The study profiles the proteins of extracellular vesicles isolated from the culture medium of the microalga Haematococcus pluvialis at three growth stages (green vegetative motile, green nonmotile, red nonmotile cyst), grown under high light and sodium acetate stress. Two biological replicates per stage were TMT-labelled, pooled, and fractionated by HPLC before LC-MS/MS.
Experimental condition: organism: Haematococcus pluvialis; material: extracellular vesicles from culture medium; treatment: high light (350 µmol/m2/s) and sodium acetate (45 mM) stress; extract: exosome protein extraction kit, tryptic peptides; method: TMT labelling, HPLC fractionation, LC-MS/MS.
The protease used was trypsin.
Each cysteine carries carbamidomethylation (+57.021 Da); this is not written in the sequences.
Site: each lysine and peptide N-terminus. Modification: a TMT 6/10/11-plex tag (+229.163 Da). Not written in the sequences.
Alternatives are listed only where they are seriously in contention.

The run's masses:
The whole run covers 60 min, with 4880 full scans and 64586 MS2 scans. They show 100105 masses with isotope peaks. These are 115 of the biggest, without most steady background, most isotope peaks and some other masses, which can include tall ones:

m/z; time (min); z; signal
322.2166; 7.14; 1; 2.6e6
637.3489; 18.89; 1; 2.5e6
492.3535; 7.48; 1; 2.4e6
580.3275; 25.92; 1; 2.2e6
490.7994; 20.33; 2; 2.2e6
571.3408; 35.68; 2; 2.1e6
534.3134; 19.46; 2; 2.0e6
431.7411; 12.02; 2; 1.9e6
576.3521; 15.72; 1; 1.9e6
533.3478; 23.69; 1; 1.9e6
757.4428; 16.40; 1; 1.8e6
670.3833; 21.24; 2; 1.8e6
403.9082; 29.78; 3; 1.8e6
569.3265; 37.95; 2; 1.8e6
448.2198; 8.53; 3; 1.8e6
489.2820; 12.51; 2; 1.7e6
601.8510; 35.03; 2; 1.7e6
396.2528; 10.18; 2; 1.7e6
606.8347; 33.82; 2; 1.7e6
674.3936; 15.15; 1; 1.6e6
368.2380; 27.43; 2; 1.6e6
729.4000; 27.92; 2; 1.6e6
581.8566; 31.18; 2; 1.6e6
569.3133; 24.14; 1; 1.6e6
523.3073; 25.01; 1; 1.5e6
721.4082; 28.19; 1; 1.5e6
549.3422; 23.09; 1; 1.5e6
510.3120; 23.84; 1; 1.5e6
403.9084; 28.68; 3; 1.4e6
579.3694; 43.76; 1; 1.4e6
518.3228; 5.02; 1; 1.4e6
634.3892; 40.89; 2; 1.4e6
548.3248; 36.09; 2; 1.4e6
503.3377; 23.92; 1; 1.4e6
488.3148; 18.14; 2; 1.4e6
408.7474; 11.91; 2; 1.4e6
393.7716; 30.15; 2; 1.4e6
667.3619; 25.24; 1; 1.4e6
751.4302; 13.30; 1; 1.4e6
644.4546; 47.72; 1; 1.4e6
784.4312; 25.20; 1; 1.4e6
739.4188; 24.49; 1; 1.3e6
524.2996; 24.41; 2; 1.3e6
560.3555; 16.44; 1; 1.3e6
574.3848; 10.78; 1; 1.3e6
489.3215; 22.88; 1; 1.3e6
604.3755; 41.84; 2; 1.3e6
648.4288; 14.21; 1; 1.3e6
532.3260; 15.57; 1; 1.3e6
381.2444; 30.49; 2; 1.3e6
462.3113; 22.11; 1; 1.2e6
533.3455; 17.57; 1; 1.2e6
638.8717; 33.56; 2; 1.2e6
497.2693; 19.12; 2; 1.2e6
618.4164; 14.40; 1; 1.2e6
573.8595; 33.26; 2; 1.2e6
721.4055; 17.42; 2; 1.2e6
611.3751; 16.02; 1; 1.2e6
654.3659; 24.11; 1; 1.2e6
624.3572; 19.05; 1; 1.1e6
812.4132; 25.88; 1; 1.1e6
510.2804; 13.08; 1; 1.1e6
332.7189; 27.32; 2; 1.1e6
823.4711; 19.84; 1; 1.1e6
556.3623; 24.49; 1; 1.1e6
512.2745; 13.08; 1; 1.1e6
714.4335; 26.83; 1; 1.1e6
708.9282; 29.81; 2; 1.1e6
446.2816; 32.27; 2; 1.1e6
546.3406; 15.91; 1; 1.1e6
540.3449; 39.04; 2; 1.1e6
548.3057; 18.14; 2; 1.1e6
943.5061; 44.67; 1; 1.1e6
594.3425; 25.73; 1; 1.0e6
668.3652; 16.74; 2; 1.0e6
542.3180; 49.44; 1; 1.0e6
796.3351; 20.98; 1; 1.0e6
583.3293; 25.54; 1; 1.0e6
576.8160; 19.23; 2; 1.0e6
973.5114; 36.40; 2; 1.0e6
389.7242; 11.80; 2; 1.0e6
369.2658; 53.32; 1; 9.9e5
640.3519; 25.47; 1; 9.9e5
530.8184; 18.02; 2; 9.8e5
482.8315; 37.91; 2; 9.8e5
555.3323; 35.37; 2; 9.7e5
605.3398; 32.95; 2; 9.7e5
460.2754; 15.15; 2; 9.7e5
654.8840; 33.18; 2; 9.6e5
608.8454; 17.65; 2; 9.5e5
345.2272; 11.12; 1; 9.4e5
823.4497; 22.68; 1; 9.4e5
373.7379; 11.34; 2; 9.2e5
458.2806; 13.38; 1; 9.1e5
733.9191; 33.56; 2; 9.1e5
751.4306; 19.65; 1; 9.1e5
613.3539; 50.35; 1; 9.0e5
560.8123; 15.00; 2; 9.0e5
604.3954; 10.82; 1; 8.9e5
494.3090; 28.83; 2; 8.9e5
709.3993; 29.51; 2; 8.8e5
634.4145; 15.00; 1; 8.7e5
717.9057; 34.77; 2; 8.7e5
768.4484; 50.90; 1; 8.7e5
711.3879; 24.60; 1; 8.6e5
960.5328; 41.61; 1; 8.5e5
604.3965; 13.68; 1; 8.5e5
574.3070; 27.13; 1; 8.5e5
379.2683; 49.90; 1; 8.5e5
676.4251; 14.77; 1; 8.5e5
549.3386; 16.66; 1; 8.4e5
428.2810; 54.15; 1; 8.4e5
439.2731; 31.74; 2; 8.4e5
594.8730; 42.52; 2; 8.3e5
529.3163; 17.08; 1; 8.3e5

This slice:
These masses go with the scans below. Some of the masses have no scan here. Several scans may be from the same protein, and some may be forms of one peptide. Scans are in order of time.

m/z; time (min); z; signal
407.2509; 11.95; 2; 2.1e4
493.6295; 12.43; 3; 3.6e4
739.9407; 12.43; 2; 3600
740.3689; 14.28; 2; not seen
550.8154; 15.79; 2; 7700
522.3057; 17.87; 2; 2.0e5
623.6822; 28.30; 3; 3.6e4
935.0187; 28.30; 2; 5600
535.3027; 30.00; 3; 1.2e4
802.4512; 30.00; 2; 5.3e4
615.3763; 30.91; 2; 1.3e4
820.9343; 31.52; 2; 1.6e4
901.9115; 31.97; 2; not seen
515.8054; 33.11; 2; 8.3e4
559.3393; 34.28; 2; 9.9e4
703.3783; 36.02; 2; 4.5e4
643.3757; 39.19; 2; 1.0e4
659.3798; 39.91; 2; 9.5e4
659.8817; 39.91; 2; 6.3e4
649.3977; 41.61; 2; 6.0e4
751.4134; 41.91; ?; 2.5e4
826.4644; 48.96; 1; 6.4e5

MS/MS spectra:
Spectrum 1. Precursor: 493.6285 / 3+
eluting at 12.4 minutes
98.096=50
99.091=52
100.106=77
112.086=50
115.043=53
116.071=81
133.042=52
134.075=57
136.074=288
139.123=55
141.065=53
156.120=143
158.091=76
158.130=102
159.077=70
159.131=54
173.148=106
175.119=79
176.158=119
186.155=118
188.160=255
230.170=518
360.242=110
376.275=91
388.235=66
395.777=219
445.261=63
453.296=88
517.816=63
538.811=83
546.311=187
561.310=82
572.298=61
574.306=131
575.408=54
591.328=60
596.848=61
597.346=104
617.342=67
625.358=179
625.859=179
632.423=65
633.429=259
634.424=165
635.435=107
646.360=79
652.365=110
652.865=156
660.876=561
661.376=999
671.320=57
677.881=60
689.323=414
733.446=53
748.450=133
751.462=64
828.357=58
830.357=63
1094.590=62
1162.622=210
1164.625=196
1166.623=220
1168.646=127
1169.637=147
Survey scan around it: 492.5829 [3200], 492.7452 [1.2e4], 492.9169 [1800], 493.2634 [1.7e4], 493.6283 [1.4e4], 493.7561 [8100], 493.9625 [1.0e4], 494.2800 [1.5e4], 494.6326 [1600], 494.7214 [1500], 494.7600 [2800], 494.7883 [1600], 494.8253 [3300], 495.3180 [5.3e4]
Likeliest peptide: GTGEDGKK [confident, 99%]
From: DEK_C domain-containing protein (HaLaN_05656, A0A699YTS0, Haematococcus lacustris)
Assigned peaks: 230.170 [tag ion], 360.242 [a2], 376.275 [y1], 388.235 [b2], 395.777 [y3²⁺], 445.261 [b3], 453.296 [y4²⁺], 517.816 [y5²⁺], 546.311 [a4], 574.306 [b4], 596.848 [y7²⁺], 671.320 [b5-H2O], 689.323 [b5]

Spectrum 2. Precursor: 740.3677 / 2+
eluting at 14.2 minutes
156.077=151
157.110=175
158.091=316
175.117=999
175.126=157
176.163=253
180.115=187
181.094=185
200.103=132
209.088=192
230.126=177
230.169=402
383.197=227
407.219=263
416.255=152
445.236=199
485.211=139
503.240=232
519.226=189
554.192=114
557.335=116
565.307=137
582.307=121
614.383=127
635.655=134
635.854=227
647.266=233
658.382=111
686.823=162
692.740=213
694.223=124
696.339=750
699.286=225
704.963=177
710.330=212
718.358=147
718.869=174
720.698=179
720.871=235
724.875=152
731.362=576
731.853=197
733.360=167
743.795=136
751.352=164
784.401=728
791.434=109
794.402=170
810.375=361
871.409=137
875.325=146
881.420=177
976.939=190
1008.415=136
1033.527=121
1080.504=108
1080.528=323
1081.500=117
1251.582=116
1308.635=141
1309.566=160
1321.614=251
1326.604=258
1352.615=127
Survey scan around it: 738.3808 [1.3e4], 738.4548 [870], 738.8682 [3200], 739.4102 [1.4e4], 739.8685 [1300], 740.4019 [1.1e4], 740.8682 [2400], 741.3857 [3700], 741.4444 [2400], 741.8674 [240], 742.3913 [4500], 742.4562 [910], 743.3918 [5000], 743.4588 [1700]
Likeliest peptide: TSYDNAAQPQR [confident, 98%]
From: Mutant dextransucrase (HaLaN_09411, A0A699ZDD6, Haematococcus lacustris)
Assigned peaks: 158.091 [y1-NH3], 175.117 [y1], 230.169 [tag ion], 383.197 [y3-NH3], 582.307 [y5-NH3], 696.339 [b4], 731.362 [precursor-H2O²⁺], 731.853 [precursor-NH3²⁺], 784.401 [y7], 810.375 [b5], 881.420 [b6], 1080.528 [b8]

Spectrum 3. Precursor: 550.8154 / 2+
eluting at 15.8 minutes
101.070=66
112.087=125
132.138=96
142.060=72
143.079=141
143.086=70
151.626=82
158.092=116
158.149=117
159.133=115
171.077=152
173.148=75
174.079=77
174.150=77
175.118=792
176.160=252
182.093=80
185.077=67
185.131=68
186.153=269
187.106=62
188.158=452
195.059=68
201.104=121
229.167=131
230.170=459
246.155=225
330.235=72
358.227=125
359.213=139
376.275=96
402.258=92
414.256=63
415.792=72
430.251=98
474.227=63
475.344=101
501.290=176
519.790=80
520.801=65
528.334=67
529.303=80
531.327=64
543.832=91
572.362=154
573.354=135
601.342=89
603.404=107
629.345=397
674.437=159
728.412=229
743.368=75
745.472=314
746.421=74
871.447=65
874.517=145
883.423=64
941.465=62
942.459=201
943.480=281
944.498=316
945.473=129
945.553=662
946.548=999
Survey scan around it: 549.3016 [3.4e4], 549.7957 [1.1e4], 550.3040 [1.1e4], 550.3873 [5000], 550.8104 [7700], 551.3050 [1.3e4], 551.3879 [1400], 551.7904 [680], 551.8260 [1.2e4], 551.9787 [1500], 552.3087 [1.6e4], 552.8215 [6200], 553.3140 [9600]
Likeliest peptide: no peptide assigned

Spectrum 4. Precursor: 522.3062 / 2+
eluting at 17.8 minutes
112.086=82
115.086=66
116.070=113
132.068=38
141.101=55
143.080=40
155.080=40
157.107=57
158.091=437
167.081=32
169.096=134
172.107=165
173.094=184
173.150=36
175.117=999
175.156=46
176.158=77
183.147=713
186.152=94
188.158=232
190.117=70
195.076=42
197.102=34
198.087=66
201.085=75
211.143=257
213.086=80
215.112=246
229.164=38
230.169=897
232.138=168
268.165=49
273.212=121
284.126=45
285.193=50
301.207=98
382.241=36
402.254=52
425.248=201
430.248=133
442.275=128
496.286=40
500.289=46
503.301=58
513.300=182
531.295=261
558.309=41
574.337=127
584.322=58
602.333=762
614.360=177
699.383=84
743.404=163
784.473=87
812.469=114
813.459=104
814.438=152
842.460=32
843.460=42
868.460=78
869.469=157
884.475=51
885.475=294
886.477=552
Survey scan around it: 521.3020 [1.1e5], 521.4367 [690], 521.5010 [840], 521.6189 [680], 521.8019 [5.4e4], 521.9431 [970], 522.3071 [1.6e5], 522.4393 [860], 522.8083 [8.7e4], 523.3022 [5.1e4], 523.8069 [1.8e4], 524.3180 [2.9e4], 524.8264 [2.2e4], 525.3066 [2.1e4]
Likeliest peptide: AETAPLGR [confident, 99%]
From: Mutant dextransucrase (HaLaN_09411, A0A699ZDD6, Haematococcus lacustris)
Assigned peaks: 112.086 [imm R-NH3], 141.101 [int. AP-CO], 157.107 [y1-H2O], 158.091 [y1-NH3], 169.096 [int. AP], 175.117 [y1], 183.147 [int. PL-CO], 211.143 [int. PL], 215.112 [y2-NH3], 230.169 [tag ion], 232.138 [y2], 268.165 [int. PLG], 273.212 [a1], 301.207 [b1], 402.254 [a2], 425.248 [y4-NH3], 430.248 [b2], 442.275 [y4], 496.286 [y5-NH3], 503.301 [a3], 513.300 [precursor-H2O²⁺], 531.295 [b3], 574.337 [a4], 584.322 [b4-H2O], 602.333 [b4], 614.360 [y6], 699.383 [b5], 743.404 [y7], 784.473 [a6], 812.469 [b6]

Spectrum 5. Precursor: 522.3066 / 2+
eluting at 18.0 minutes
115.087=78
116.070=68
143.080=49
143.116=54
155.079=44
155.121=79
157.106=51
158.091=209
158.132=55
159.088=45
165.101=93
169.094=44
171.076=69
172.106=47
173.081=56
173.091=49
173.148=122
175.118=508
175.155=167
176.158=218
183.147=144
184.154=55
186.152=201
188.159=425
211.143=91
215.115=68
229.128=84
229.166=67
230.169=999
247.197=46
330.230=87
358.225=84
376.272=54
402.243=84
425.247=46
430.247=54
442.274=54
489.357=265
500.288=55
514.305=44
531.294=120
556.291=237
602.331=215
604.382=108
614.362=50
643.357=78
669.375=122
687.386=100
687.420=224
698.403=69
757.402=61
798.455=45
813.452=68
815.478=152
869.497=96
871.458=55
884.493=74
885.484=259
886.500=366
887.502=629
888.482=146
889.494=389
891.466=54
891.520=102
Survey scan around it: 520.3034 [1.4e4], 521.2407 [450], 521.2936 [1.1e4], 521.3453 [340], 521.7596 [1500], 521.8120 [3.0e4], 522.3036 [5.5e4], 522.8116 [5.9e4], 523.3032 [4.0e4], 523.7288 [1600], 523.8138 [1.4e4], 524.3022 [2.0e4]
The same precursor as scan 4 and at about the same time. The peaks in common include that scan's b2, b3, b4, y1, y4 and y6.
Likeliest peptide: AETAPLGR [probable, 95%]
From: Mutant dextransucrase (HaLaN_09411, A0A699ZDD6, Haematococcus lacustris)
Assigned peaks: 157.106 [y1-H2O], 158.091 [y1-NH3], 175.118 [y1], 215.115 [y2-NH3], 230.169 [tag ion], 425.247 [y4-NH3], 430.247 [b2], 442.274 [y4], 531.294 [b3], 602.331 [b4], 614.362 [y6]

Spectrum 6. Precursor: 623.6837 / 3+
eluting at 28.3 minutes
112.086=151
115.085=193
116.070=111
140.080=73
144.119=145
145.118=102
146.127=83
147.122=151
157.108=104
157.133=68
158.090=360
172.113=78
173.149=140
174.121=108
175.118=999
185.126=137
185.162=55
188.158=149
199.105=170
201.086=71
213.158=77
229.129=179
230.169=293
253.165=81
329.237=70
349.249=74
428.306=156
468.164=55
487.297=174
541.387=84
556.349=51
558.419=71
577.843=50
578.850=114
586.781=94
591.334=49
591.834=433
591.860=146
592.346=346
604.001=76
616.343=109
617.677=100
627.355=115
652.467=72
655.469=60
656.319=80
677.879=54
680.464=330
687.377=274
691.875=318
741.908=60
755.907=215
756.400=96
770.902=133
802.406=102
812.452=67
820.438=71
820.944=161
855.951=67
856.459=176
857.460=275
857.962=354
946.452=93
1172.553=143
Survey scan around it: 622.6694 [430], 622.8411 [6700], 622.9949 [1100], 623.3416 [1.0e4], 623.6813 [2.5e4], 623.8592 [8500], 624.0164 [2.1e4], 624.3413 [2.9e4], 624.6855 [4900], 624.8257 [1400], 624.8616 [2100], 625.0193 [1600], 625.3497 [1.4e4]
Likeliest peptide: VVLRPEGSDAEQLAR [confident, 99%]
From: Mutant dextransucrase (HaLaN_09411, A0A699ZDD6, Haematococcus lacustris)
Assigned peaks: 112.086 [imm R-NH3], 157.108 [y1-H2O], 157.133 [int. LA-CO], 158.090 [y1-NH3], 175.118 [y1], 185.126 [int. LA], 201.086 [int. AE], 213.158 [int. VL], 229.129 [y2-NH3], 230.169 [tag ion], 329.237 [b1], 349.249 [b4²⁺], 428.306 [b2], 487.297 [y4], 541.387 [b3], 586.781 [y11²⁺], 591.834 [b9²⁺], 616.343 [y5], 617.677 [precursor-H2O³⁺], 627.355 [b10²⁺], 656.319 [y12-NH3²⁺], 680.464 [b4-NH3], 687.377 [y6], 691.875 [b11²⁺], 755.907 [b12²⁺], 770.902 [y14²⁺], 802.406 [y7], 812.452 [b13²⁺], 946.452 [y9], 1172.553 [y11]

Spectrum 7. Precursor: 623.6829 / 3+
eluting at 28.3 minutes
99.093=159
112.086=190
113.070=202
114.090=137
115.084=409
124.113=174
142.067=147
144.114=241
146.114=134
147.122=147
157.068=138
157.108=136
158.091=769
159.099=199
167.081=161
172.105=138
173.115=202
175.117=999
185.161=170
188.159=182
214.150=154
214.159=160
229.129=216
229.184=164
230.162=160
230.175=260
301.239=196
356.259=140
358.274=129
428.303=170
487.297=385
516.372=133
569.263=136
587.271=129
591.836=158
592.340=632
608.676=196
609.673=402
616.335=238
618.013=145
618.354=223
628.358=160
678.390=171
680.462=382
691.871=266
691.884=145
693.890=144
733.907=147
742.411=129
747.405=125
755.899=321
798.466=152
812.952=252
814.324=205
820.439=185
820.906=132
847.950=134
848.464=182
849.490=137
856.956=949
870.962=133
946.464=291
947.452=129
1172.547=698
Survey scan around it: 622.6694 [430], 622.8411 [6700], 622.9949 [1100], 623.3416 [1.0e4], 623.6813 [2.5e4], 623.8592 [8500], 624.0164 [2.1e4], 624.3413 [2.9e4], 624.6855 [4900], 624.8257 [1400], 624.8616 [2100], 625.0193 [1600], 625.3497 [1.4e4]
The same precursor as scan 6 and at about the same time. Recurring here: that scan's b2, b9²⁺, b11²⁺, b12²⁺, y1, y4, y5 and y11.
Likeliest peptide: VVLRPEGSDAEQLAR [confident, 99%]
From: Mutant dextransucrase (HaLaN_09411, A0A699ZDD6, Haematococcus lacustris)
Assigned peaks: 112.086 [imm R-NH3], 157.108 [y1-H2O], 158.091 [y1-NH3], 175.117 [y1], 229.129 [y2-NH3], 301.239 [a1], 428.303 [b2], 487.297 [y4], 591.836 [b9²⁺], 616.335 [y5], 680.462 [b4-NH3], 691.871 [b11²⁺], 755.899 [b12²⁺], 1172.547 [y11]

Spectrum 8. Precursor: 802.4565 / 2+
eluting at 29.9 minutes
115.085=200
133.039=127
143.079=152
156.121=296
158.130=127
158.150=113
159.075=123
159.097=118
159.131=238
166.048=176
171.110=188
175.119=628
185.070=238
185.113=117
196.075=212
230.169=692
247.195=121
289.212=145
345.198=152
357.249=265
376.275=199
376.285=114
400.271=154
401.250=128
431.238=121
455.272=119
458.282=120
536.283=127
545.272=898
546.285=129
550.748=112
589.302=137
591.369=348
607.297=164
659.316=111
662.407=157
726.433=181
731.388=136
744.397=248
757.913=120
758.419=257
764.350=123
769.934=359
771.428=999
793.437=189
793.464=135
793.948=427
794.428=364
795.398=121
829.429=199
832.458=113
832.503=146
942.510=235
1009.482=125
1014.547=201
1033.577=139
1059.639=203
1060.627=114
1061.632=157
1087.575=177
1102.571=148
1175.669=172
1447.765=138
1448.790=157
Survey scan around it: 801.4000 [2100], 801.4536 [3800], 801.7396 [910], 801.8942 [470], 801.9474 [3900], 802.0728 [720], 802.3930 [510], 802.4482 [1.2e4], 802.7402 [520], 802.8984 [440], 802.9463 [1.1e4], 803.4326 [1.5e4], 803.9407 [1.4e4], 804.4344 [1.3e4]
Likeliest peptide: AEDGGLGLASQK [confident, 99%]
From: Uncharacterized protein (HaLaN_12744, A0A699ZAT7, Haematococcus lacustris)
Assigned peaks: 230.169 [tag ion], 376.275 [y1], 545.272 [b3], 591.369 [y3], 659.316 [b5], 662.407 [y4], 793.464 [precursor-H2O²⁺], 793.948 [precursor-NH3²⁺], 829.429 [b7], 832.503 [y6], 942.510 [b8], 1059.639 [y9]

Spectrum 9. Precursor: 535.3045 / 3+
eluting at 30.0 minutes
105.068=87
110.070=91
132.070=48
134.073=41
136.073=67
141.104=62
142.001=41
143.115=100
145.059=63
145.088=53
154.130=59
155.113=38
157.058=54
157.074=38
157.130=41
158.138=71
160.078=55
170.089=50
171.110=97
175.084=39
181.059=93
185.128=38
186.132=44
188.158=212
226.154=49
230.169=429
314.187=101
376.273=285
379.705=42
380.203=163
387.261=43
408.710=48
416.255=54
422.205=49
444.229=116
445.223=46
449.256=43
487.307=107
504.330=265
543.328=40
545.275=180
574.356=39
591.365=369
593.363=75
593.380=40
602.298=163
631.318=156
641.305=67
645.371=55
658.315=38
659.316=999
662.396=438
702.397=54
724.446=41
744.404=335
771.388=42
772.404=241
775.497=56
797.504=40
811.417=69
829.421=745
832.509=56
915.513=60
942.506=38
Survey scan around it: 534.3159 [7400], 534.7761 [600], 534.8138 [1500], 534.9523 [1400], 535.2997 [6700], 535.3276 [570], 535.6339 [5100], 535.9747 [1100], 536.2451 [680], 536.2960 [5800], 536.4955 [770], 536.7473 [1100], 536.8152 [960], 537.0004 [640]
Same neutral mass as scan 8, in a different charge state and at about the same time. Shared peaks include that scan's b3, b5, b7, b8, y1, y3, y4 and y6.
Likeliest peptide: AEDGGLGLASQK [confident, 99%]
From: Uncharacterized protein (HaLaN_12744, A0A699ZAT7, Haematococcus lacustris)
Assigned peaks: 185.128 [int. LA], 230.169 [tag ion], 376.273 [y1], 487.307 [y2-NH3], 504.330 [y2], 545.275 [b3], 591.365 [y3], 602.298 [b4], 631.318 [a5], 641.305 [b5-H2O], 645.371 [y4-NH3], 659.316 [b5], 662.396 [y4], 744.404 [a6], 772.404 [b6], 775.497 [y5], 811.417 [b7-H2O], 829.421 [b7], 832.509 [y6], 942.506 [b8]

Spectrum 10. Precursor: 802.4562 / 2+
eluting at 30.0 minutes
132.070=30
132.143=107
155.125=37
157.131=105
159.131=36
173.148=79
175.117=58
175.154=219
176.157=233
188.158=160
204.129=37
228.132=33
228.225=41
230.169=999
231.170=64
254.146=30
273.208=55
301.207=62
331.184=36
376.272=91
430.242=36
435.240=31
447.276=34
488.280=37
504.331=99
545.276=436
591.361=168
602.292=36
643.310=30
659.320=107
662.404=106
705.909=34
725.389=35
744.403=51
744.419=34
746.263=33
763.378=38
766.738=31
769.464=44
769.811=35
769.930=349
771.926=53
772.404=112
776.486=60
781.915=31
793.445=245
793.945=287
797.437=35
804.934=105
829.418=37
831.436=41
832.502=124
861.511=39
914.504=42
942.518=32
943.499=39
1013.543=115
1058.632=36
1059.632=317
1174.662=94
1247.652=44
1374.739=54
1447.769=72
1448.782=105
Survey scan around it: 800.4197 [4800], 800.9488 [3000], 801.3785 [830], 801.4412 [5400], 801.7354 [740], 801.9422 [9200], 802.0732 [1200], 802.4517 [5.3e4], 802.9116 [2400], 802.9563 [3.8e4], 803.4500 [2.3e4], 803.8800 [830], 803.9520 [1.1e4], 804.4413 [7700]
Same precursor as scan 8 and at about the same time. The peaks in common include scan 8's b5, b7, b8, y1, y3, y4, y6 and y9.
Likeliest peptide: AEDGGLGLASQK [confident, 99%]
From: Uncharacterized protein (HaLaN_12744, A0A699ZAT7, Haematococcus lacustris)
Assigned peaks: 228.132 [int. GGL], 230.169 [tag ion], 273.208 [a1], 301.207 [b1], 376.272 [y1], 430.242 [b2], 504.331 [y2], 545.276 [b3], 591.361 [y3], 602.292 [b4], 659.320 [b5], 662.404 [y4], 744.403 [a6], 772.404 [b6], 793.445 [precursor-H2O²⁺], 793.945 [precursor-NH3²⁺], 829.418 [b7], 832.502 [y6], 942.518 [b8], 1013.543 [b9], 1059.632 [y9], 1174.662 [y10]

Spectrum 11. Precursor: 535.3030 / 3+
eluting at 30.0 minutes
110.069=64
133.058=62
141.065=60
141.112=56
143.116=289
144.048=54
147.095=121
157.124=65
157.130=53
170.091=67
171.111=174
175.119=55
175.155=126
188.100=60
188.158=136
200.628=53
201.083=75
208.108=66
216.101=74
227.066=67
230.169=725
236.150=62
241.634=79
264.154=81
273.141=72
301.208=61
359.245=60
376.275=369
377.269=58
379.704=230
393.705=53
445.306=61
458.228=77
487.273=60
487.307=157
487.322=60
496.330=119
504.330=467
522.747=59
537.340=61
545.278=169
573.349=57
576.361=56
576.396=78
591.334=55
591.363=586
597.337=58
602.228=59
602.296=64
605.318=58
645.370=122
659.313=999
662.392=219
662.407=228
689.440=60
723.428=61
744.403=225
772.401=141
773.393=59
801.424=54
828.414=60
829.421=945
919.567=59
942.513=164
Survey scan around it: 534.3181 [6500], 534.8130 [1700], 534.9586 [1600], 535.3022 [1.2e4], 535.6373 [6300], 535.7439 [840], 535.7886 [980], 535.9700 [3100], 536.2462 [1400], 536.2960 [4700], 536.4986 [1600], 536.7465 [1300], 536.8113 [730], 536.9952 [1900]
Same precursor as scan 9 and at about the same time. The peaks in common include scan 9's b5, b6, b7, b8, y1, y2, y3 and y4.
Likeliest peptide: AEDGGLGLASQK [confident, 99%]
From: Uncharacterized protein (HaLaN_12744, A0A699ZAT7, Haematococcus lacustris)
Assigned peaks: 143.116 [int. GL-CO], 171.111 [int. GL], 230.169 [tag ion], 301.208 [b1], 359.245 [y1-NH3], 376.275 [y1], 487.307 [y2-NH3], 504.330 [y2], 545.278 [b3], 573.349 [y3-H2O], 591.363 [y3], 602.296 [b4], 645.370 [y4-NH3], 659.313 [b5], 662.407 [y4], 744.403 [a6], 772.401 [b6], 801.424 [a7], 829.421 [b7], 942.513 [b8]

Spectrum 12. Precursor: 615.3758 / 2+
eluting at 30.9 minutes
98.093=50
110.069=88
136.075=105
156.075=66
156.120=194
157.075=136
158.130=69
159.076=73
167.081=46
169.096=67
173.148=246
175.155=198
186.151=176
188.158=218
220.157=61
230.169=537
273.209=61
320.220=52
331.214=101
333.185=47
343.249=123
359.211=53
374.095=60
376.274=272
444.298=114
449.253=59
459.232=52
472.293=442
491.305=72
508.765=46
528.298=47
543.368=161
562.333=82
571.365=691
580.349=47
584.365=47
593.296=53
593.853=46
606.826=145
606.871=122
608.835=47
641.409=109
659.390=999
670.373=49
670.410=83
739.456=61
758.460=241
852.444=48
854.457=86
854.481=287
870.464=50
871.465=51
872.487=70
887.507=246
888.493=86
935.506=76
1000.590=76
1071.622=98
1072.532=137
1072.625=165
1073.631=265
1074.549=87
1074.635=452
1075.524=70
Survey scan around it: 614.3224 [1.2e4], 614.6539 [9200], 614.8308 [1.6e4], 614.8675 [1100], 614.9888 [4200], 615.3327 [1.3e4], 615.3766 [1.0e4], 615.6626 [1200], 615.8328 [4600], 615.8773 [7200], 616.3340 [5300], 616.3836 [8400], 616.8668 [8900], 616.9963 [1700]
Likeliest peptide: LEVPADK [confident, 99%]
From: PDZ domain-containing protein (HaLaN_03507, A0A699YEL9, Haematococcus lacustris)
Assigned peaks: 169.096 [int. PA], 230.169 [tag ion], 343.249 [b1], 376.274 [y1], 444.298 [a2], 472.293 [b2], 491.305 [y2], 543.368 [a3], 562.333 [y3], 571.365 [b3], 606.871 [precursor-NH3²⁺], 659.390 [y4], 739.456 [b5], 758.460 [y5], 854.481 [b6], 870.464 [y6-NH3], 871.465 [y6-NH3+i], 887.507 [y6]

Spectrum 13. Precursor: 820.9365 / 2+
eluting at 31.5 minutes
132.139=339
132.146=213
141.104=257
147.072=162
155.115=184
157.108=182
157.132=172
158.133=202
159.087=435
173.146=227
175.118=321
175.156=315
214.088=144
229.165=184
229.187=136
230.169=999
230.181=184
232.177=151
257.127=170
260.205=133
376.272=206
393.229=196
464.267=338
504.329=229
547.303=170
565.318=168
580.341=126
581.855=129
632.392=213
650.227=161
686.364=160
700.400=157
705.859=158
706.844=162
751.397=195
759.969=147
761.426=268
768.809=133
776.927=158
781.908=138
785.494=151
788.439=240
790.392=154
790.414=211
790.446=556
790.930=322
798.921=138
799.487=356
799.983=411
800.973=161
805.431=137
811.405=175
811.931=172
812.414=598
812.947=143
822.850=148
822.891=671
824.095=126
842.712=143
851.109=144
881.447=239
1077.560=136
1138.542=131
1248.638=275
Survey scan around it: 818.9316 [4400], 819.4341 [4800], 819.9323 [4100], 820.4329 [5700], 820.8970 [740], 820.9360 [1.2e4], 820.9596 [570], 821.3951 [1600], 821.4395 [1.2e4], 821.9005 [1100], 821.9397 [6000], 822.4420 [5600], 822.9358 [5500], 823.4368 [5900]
Likeliest peptide: YATWEEQQK [confident, 99%]
From: Pre-mRNA-splicing factor Syf1/CRNKL1-like C-terminal HAT-repeats domain-containing protein (HaLaN_31131, A0A6A0AGB8, Haematococcus lacustris)
Assigned peaks: 230.169 [tag ion], 376.272 [y1], 393.229 [b1], 464.267 [b2], 504.329 [y2], 547.303 [b3-H2O], 565.318 [b3], 632.392 [y3], 751.397 [b4], 761.426 [y4], 811.931 [precursor-H2O²⁺], 812.414 [precursor-NH3²⁺], 1248.638 [y8]

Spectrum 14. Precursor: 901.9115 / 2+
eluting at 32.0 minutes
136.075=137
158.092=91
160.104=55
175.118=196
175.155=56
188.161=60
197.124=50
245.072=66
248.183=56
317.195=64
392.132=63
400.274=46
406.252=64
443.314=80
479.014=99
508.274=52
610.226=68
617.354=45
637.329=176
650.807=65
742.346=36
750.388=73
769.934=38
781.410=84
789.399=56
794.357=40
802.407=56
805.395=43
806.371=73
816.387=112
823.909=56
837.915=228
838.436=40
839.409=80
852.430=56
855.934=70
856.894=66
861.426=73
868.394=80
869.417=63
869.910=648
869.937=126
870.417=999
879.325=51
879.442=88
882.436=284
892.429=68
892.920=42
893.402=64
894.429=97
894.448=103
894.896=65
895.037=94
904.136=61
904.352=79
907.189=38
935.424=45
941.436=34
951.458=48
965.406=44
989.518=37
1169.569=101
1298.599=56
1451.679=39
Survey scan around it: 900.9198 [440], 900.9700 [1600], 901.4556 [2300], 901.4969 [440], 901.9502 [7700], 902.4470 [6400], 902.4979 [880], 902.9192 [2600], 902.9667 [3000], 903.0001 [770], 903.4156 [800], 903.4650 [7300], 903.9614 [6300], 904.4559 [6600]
Likeliest peptide: unassigned

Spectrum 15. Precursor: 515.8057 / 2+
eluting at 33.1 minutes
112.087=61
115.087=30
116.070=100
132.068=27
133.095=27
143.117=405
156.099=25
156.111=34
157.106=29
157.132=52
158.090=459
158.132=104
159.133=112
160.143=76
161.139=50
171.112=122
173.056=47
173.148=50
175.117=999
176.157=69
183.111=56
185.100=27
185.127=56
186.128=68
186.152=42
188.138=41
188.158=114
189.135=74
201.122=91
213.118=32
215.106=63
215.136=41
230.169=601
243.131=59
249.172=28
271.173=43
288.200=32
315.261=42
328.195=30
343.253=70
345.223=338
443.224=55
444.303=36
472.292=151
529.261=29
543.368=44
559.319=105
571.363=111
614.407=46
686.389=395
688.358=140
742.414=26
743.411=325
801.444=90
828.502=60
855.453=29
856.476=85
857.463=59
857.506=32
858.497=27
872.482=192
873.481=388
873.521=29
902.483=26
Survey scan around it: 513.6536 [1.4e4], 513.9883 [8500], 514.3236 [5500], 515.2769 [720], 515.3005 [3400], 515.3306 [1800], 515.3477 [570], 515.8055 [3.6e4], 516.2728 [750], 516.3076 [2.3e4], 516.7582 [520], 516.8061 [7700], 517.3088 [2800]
Likeliest peptide: LEVDGLR [probable, 85%]
From: magnesium chelatase (HaLaN_30319, A0A6A0AGA1, Haematococcus lacustris)
Assigned peaks: 112.087 [imm R-NH3], 143.117 [int. GL-CO], 157.106 [y1-H2O], 158.090 [y1-NH3], 171.112 [int. GL], 173.056 [int. DG], 175.117 [y1], 230.169 [tag ion], 271.173 [y2-NH3], 288.200 [y2], 315.261 [a1], 328.195 [y3-NH3], 343.253 [b1], 345.223 [y3], 443.224 [y4-NH3], 444.303 [a2], 472.292 [b2], 543.368 [a3], 559.319 [y5], 571.363 [b3], 686.389 [b4], 688.358 [y6], 743.411 [b5]

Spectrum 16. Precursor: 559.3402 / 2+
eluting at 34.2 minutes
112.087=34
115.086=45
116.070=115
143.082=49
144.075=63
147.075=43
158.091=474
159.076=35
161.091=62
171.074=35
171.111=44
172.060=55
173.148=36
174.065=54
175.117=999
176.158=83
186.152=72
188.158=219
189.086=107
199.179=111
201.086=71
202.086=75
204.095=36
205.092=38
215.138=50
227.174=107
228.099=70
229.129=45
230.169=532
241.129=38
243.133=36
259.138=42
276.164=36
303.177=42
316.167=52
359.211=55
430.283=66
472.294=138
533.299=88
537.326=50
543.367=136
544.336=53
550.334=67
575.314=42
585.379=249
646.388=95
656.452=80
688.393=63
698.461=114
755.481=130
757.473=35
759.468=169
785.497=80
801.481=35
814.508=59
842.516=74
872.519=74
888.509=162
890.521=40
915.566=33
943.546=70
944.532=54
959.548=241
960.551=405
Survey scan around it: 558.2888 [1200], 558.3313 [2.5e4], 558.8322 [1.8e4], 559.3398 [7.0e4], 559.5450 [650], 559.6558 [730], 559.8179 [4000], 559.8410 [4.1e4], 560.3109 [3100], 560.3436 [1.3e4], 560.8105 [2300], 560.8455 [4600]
Likeliest peptide: ELLLGSTR [confident, 99%]
From: Protein kinase domain-containing protein (HaLaN_17347, A0A699ZC37, Haematococcus lacustris)
Assigned peaks: 112.087 [imm R-NH3], 158.091 [y1-NH3], 175.117 [y1], 230.169 [tag ion], 259.138 [y2-NH3], 276.164 [y2], 359.211 [b1], 472.294 [b2], 533.299 [y5], 550.334 [precursor-H2O²⁺], 585.379 [b3], 646.388 [y6], 698.461 [b4], 755.481 [b5], 759.468 [y7], 842.516 [b6]

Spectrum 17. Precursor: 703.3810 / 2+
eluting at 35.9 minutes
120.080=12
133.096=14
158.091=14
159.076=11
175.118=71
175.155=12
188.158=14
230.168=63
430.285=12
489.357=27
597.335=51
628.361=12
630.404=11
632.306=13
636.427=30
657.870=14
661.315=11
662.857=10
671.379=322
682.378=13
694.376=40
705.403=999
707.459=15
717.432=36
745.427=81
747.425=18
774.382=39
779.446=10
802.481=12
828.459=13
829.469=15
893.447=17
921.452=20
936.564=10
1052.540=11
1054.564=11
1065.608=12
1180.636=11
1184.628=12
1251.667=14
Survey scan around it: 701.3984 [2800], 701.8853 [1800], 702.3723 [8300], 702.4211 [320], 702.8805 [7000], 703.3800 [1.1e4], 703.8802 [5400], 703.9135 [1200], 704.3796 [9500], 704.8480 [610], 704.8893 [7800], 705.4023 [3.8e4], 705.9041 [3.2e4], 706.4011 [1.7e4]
Likeliest peptide: SLLSDM(ox)PELR [probable, 90%]
From: MHD domain-containing protein (HaLaN_01982, A0A699YVZ9, Haematococcus lacustris)
Assigned peaks: 158.091 [y1-NH3], 175.118 [y1], 230.168 [tag ion], 430.285 [b2], 597.335 [y5-CH4SO], 630.404 [b4], 671.379 [precursor-CH4SO²⁺], 694.376 [precursor-H2O²⁺], 717.432 [a5], 745.427 [b5], 1054.564 [b8-CH4SO]

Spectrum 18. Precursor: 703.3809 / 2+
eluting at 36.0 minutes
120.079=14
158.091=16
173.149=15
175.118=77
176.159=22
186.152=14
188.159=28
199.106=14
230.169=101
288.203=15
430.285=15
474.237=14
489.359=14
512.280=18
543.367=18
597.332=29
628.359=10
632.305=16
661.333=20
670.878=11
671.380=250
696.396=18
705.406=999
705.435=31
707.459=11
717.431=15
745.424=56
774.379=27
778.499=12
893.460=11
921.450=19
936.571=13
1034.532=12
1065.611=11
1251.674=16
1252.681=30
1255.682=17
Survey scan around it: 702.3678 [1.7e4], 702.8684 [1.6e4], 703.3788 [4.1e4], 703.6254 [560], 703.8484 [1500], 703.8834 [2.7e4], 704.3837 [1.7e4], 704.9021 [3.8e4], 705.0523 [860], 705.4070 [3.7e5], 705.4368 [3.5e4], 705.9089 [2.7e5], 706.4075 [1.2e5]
The same precursor as scan 17 and at about the same time. Recurring here: that scan's b2, b5 and y1.
Likeliest peptide: SLLSDM(ox)PELR [probable, 90%]
From: MHD domain-containing protein (HaLaN_01982, A0A699YVZ9, Haematococcus lacustris)
Assigned peaks: 158.091 [y1-NH3], 175.118 [y1], 230.169 [tag ion], 288.203 [y2], 430.285 [b2], 543.367 [b3], 597.332 [y5-CH4SO], 661.333 [y5], 671.380 [precursor-CH4SO²⁺], 717.431 [a5], 745.424 [b5]

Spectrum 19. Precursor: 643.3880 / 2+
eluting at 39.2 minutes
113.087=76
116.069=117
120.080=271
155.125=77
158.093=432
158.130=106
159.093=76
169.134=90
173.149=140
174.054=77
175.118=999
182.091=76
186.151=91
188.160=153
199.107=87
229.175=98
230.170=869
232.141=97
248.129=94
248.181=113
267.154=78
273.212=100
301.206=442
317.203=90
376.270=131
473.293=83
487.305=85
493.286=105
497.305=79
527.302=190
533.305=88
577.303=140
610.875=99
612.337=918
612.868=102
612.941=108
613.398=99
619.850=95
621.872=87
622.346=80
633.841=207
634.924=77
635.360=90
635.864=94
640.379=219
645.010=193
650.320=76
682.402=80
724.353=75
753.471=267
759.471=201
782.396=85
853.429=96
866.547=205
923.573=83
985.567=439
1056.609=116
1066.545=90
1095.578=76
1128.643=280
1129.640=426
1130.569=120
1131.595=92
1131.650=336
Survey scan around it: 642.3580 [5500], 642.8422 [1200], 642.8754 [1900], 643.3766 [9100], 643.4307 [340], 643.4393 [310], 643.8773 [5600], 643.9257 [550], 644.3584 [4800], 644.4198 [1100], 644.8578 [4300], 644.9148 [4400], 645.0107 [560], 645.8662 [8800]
Compared with scan 16, the neutral mass is about 168.10 Da heavier. The peaks in common include scan 16's y1, y5 and y7. Moved by the same mass: that scan's b1 to 527.302 (b3 here), b2 to 640.379 (b4 here), b3 to 753.471 (b5 here), b4 to 866.547 (b6 here), b5 to 923.573 (b7 here).
Likeliest peptide: APELLLGSTR [confident, 99%]
From: Protein kinase domain-containing protein (HaLaN_17347, A0A699ZC37, Haematococcus lacustris)
Assigned peaks: 158.093 [y1-NH3], 175.118 [y1], 230.170 [tag ion], 267.154 [y5²⁺], 273.212 [a1], 301.206 [b1], 493.286 [y9²⁺], 527.302 [b3], 533.305 [y5], 640.379 [b4], 753.471 [b5], 759.471 [y7], 866.547 [b6], 923.573 [b7], 985.567 [y9]

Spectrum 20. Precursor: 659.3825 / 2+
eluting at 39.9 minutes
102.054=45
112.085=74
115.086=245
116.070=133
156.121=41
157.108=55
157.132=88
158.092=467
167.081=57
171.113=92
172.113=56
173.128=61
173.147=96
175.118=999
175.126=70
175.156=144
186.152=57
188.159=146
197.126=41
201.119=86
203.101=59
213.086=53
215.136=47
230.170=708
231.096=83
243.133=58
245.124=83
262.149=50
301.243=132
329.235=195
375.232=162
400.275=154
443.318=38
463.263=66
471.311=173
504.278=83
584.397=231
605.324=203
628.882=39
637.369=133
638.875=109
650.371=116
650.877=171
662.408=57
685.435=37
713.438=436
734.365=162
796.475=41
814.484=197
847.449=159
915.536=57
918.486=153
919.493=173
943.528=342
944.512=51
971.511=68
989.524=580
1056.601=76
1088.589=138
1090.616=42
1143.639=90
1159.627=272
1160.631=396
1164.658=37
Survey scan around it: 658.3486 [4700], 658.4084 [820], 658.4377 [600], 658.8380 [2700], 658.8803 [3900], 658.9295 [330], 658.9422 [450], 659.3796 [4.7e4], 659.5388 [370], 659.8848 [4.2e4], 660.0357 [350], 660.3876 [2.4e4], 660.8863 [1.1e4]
Likeliest peptide: VAALETELSR [confident, 99%]
From: Uncharacterized protein (HaLaN_17831, A0A699ZXI8, Haematococcus lacustris)
Assigned peaks: 102.054 [imm E], 112.085 [imm R-NH3], 157.108 [y1-H2O], 158.092 [y1-NH3], 175.118 [y1], 203.101 [int. ET-CO], 213.086 [int. ET-H2O], 215.136 [int. LE-CO], 230.170 [tag ion], 231.096 [int. ET], 243.133 [int. LE], 245.124 [y2-NH3], 262.149 [y2], 301.243 [a1], 329.235 [b1], 375.232 [y3], 400.275 [b2], 443.318 [a3], 471.311 [b3], 504.278 [y4], 584.397 [b4], 605.324 [y5], 650.371 [precursor-H2O²⁺], 650.877 [precursor-H2O²⁺+i], 713.438 [b5], 734.365 [y6], 796.475 [b6-H2O], 814.484 [b6], 847.449 [y7], 915.536 [a7], 918.486 [y8], 919.493 [y8+i], 943.528 [b7], 971.511 [y9-H2O], 989.524 [y9], 1056.601 [b8], 1143.639 [b9]

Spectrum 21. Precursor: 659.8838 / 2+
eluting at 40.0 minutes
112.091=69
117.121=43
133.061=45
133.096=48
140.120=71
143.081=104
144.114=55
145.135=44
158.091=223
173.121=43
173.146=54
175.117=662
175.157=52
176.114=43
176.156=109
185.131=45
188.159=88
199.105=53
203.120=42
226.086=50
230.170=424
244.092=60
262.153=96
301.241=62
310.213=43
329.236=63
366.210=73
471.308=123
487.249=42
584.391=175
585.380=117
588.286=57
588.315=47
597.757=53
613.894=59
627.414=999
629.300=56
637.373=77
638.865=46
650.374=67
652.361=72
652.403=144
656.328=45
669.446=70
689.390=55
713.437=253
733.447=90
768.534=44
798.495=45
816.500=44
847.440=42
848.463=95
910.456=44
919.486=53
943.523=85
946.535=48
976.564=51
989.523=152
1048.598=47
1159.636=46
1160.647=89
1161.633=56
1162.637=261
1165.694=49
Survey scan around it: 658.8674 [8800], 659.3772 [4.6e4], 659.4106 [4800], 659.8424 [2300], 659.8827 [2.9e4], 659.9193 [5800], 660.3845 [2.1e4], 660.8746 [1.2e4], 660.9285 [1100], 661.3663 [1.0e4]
Likeliest peptide: VAALETELSR isolated at M+1 [confident, 99%]
From: Uncharacterized protein (HaLaN_17831, A0A699ZXI8, Haematococcus lacustris)
Assigned peaks: 158.091 [y1-NH3], 175.117 [y1], 230.170 [tag ion], 262.153 [y2], 301.241 [a1], 329.236 [b1], 471.308 [b3], 487.249 [y4-NH3], 584.391 [b4], 588.286 [y5-NH3], 650.374 [precursor-H2O²⁺], 713.437 [b5], 847.440 [y7], 943.523 [b7], 989.523 [y9]

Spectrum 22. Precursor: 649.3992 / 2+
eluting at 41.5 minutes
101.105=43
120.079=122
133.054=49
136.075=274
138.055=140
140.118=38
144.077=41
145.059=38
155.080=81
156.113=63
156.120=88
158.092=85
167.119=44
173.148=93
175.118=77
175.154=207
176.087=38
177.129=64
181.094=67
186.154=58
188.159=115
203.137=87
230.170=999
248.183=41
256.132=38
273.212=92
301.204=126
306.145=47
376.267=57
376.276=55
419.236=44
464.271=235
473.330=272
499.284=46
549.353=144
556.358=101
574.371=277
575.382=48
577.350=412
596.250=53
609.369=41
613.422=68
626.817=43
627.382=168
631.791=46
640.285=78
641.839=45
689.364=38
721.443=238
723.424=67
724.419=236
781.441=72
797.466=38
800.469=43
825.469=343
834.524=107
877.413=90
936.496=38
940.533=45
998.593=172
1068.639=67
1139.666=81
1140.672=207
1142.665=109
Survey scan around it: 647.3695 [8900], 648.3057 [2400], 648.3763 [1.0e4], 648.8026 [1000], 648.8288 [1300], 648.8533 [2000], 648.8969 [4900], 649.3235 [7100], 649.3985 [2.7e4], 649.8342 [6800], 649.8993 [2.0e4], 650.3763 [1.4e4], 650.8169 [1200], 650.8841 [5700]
Likeliest peptide: AYLFTPK [confident, 99%]
From: Eukaryotic translation initiation factor 3 subunit L (HaLaN_04407, A0A699YGM6, Haematococcus lacustris)
Assigned peaks: 120.079 [imm F], 136.075 [imm Y], 230.170 [tag ion], 273.212 [a1], 301.204 [b1], 376.276 [y1], 464.271 [b2], 473.330 [y2], 549.353 [a3], 556.358 [y3-H2O], 574.371 [y3], 577.350 [b3], 721.443 [y4], 724.419 [b4], 825.469 [b5], 834.524 [y5]

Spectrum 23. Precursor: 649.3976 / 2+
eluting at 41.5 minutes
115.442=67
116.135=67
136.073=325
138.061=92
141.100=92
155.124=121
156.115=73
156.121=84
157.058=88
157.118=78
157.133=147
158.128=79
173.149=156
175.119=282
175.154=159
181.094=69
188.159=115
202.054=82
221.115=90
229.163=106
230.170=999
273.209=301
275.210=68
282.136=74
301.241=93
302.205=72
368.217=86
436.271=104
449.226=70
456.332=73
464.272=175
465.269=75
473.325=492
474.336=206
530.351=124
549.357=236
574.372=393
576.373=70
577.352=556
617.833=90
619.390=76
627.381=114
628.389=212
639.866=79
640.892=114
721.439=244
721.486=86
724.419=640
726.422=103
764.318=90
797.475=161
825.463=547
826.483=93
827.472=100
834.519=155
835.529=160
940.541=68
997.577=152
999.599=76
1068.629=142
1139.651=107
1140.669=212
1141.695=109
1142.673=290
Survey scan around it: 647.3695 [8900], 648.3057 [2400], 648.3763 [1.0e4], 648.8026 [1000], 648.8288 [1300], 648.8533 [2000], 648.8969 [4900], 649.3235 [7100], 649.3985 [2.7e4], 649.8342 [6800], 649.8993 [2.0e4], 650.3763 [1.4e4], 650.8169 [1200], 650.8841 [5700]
Same precursor as scan 22 and at about the same time. The peaks in common include that scan's b2, b3, b4, b5, y2, y3, y4 and y5.
Likeliest peptide: AYLFTPK [confident, 98%]
From: Eukaryotic translation initiation factor 3 subunit L (HaLaN_04407, A0A699YGM6, Haematococcus lacustris)
Assigned peaks: 136.073 [imm Y], 230.170 [tag ion], 273.209 [a1], 436.271 [a2], 464.272 [b2], 473.325 [y2], 549.357 [a3], 574.372 [y3], 577.352 [b3], 721.439 [y4], 724.419 [b4], 797.475 [a5], 825.463 [b5], 834.519 [y5], 835.529 [y5+i], 997.577 [y6]

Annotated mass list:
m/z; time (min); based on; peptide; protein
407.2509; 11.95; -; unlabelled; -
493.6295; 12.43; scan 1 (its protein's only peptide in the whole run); GTGEDGKK; DEK_C domain-containing protein (A0A699YTS0) (rests on one peptide)
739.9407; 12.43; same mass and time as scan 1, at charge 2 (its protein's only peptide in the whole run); GTGEDGKK; DEK_C domain-containing protein (A0A699YTS0) (rests on one peptide)
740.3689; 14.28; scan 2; TSYDNAAQPQR; Mutant dextransucrase (A0A699ZDD6)
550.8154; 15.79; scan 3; unlabelled; -
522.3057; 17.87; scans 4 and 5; AETAPLGR; Mutant dextransucrase (A0A699ZDD6)
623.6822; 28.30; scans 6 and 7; VVLRPEGSDAEQLAR; Mutant dextransucrase (A0A699ZDD6)
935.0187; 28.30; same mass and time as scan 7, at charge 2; VVLRPEGSDAEQLAR; Mutant dextransucrase (A0A699ZDD6)
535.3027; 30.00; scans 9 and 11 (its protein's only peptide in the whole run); AEDGGLGLASQK; Uncharacterized protein (A0A699ZAT7) (rests on one peptide)
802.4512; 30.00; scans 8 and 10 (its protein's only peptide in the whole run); AEDGGLGLASQK; Uncharacterized protein (A0A699ZAT7) (rests on one peptide)
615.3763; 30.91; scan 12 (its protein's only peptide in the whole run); LEVPADK; PDZ domain-containing protein (A0A699YEL9) (rests on one peptide)
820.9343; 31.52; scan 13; YATWEEQQK; Pre-mRNA-splicing factor Syf1/CRNKL1-like C-terminal HAT-repeats domain-containing protein (A0A6A0AGB8)
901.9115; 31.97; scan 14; unlabelled; -
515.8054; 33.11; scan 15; LEVDGLR; magnesium chelatase (A0A6A0AGA1)
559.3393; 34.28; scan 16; ELLLGSTR; Protein kinase domain-containing protein (A0A699ZC37)
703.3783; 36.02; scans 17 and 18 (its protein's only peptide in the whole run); SLLSDM(ox)PELR; MHD domain-containing protein (A0A699YVZ9) (rests on one peptide)
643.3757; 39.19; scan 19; APELLLGSTR; Protein kinase domain-containing protein (A0A699ZC37)
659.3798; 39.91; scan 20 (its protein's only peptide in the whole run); VAALETELSR; Uncharacterized protein (A0A699ZXI8) (rests on one peptide)
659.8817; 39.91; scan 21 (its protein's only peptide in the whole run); VAALETELSR isolated at M+1; Uncharacterized protein (A0A699ZXI8) (rests on one peptide)
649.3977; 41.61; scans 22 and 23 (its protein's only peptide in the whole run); AYLFTPK; Eukaryotic translation initiation factor 3 subunit L (A0A699YGM6) (rests on one peptide)
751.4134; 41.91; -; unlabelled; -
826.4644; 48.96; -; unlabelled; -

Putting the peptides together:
- Scans 2, 4, 5, 6 and 7: 3 peptides of Mutant dextransucrase (HaLaN_09411, A0A699ZDD6, Haematococcus lacustris). These scans cover residues 99-106, 410-424 and 620-630 of its 830 residues.
- Scans 16 and 19: 2 peptides of Protein kinase domain-containing protein (HaLaN_17347, A0A699ZC37, Haematococcus lacustris). These scans cover residues 155-164 of its 223 residues.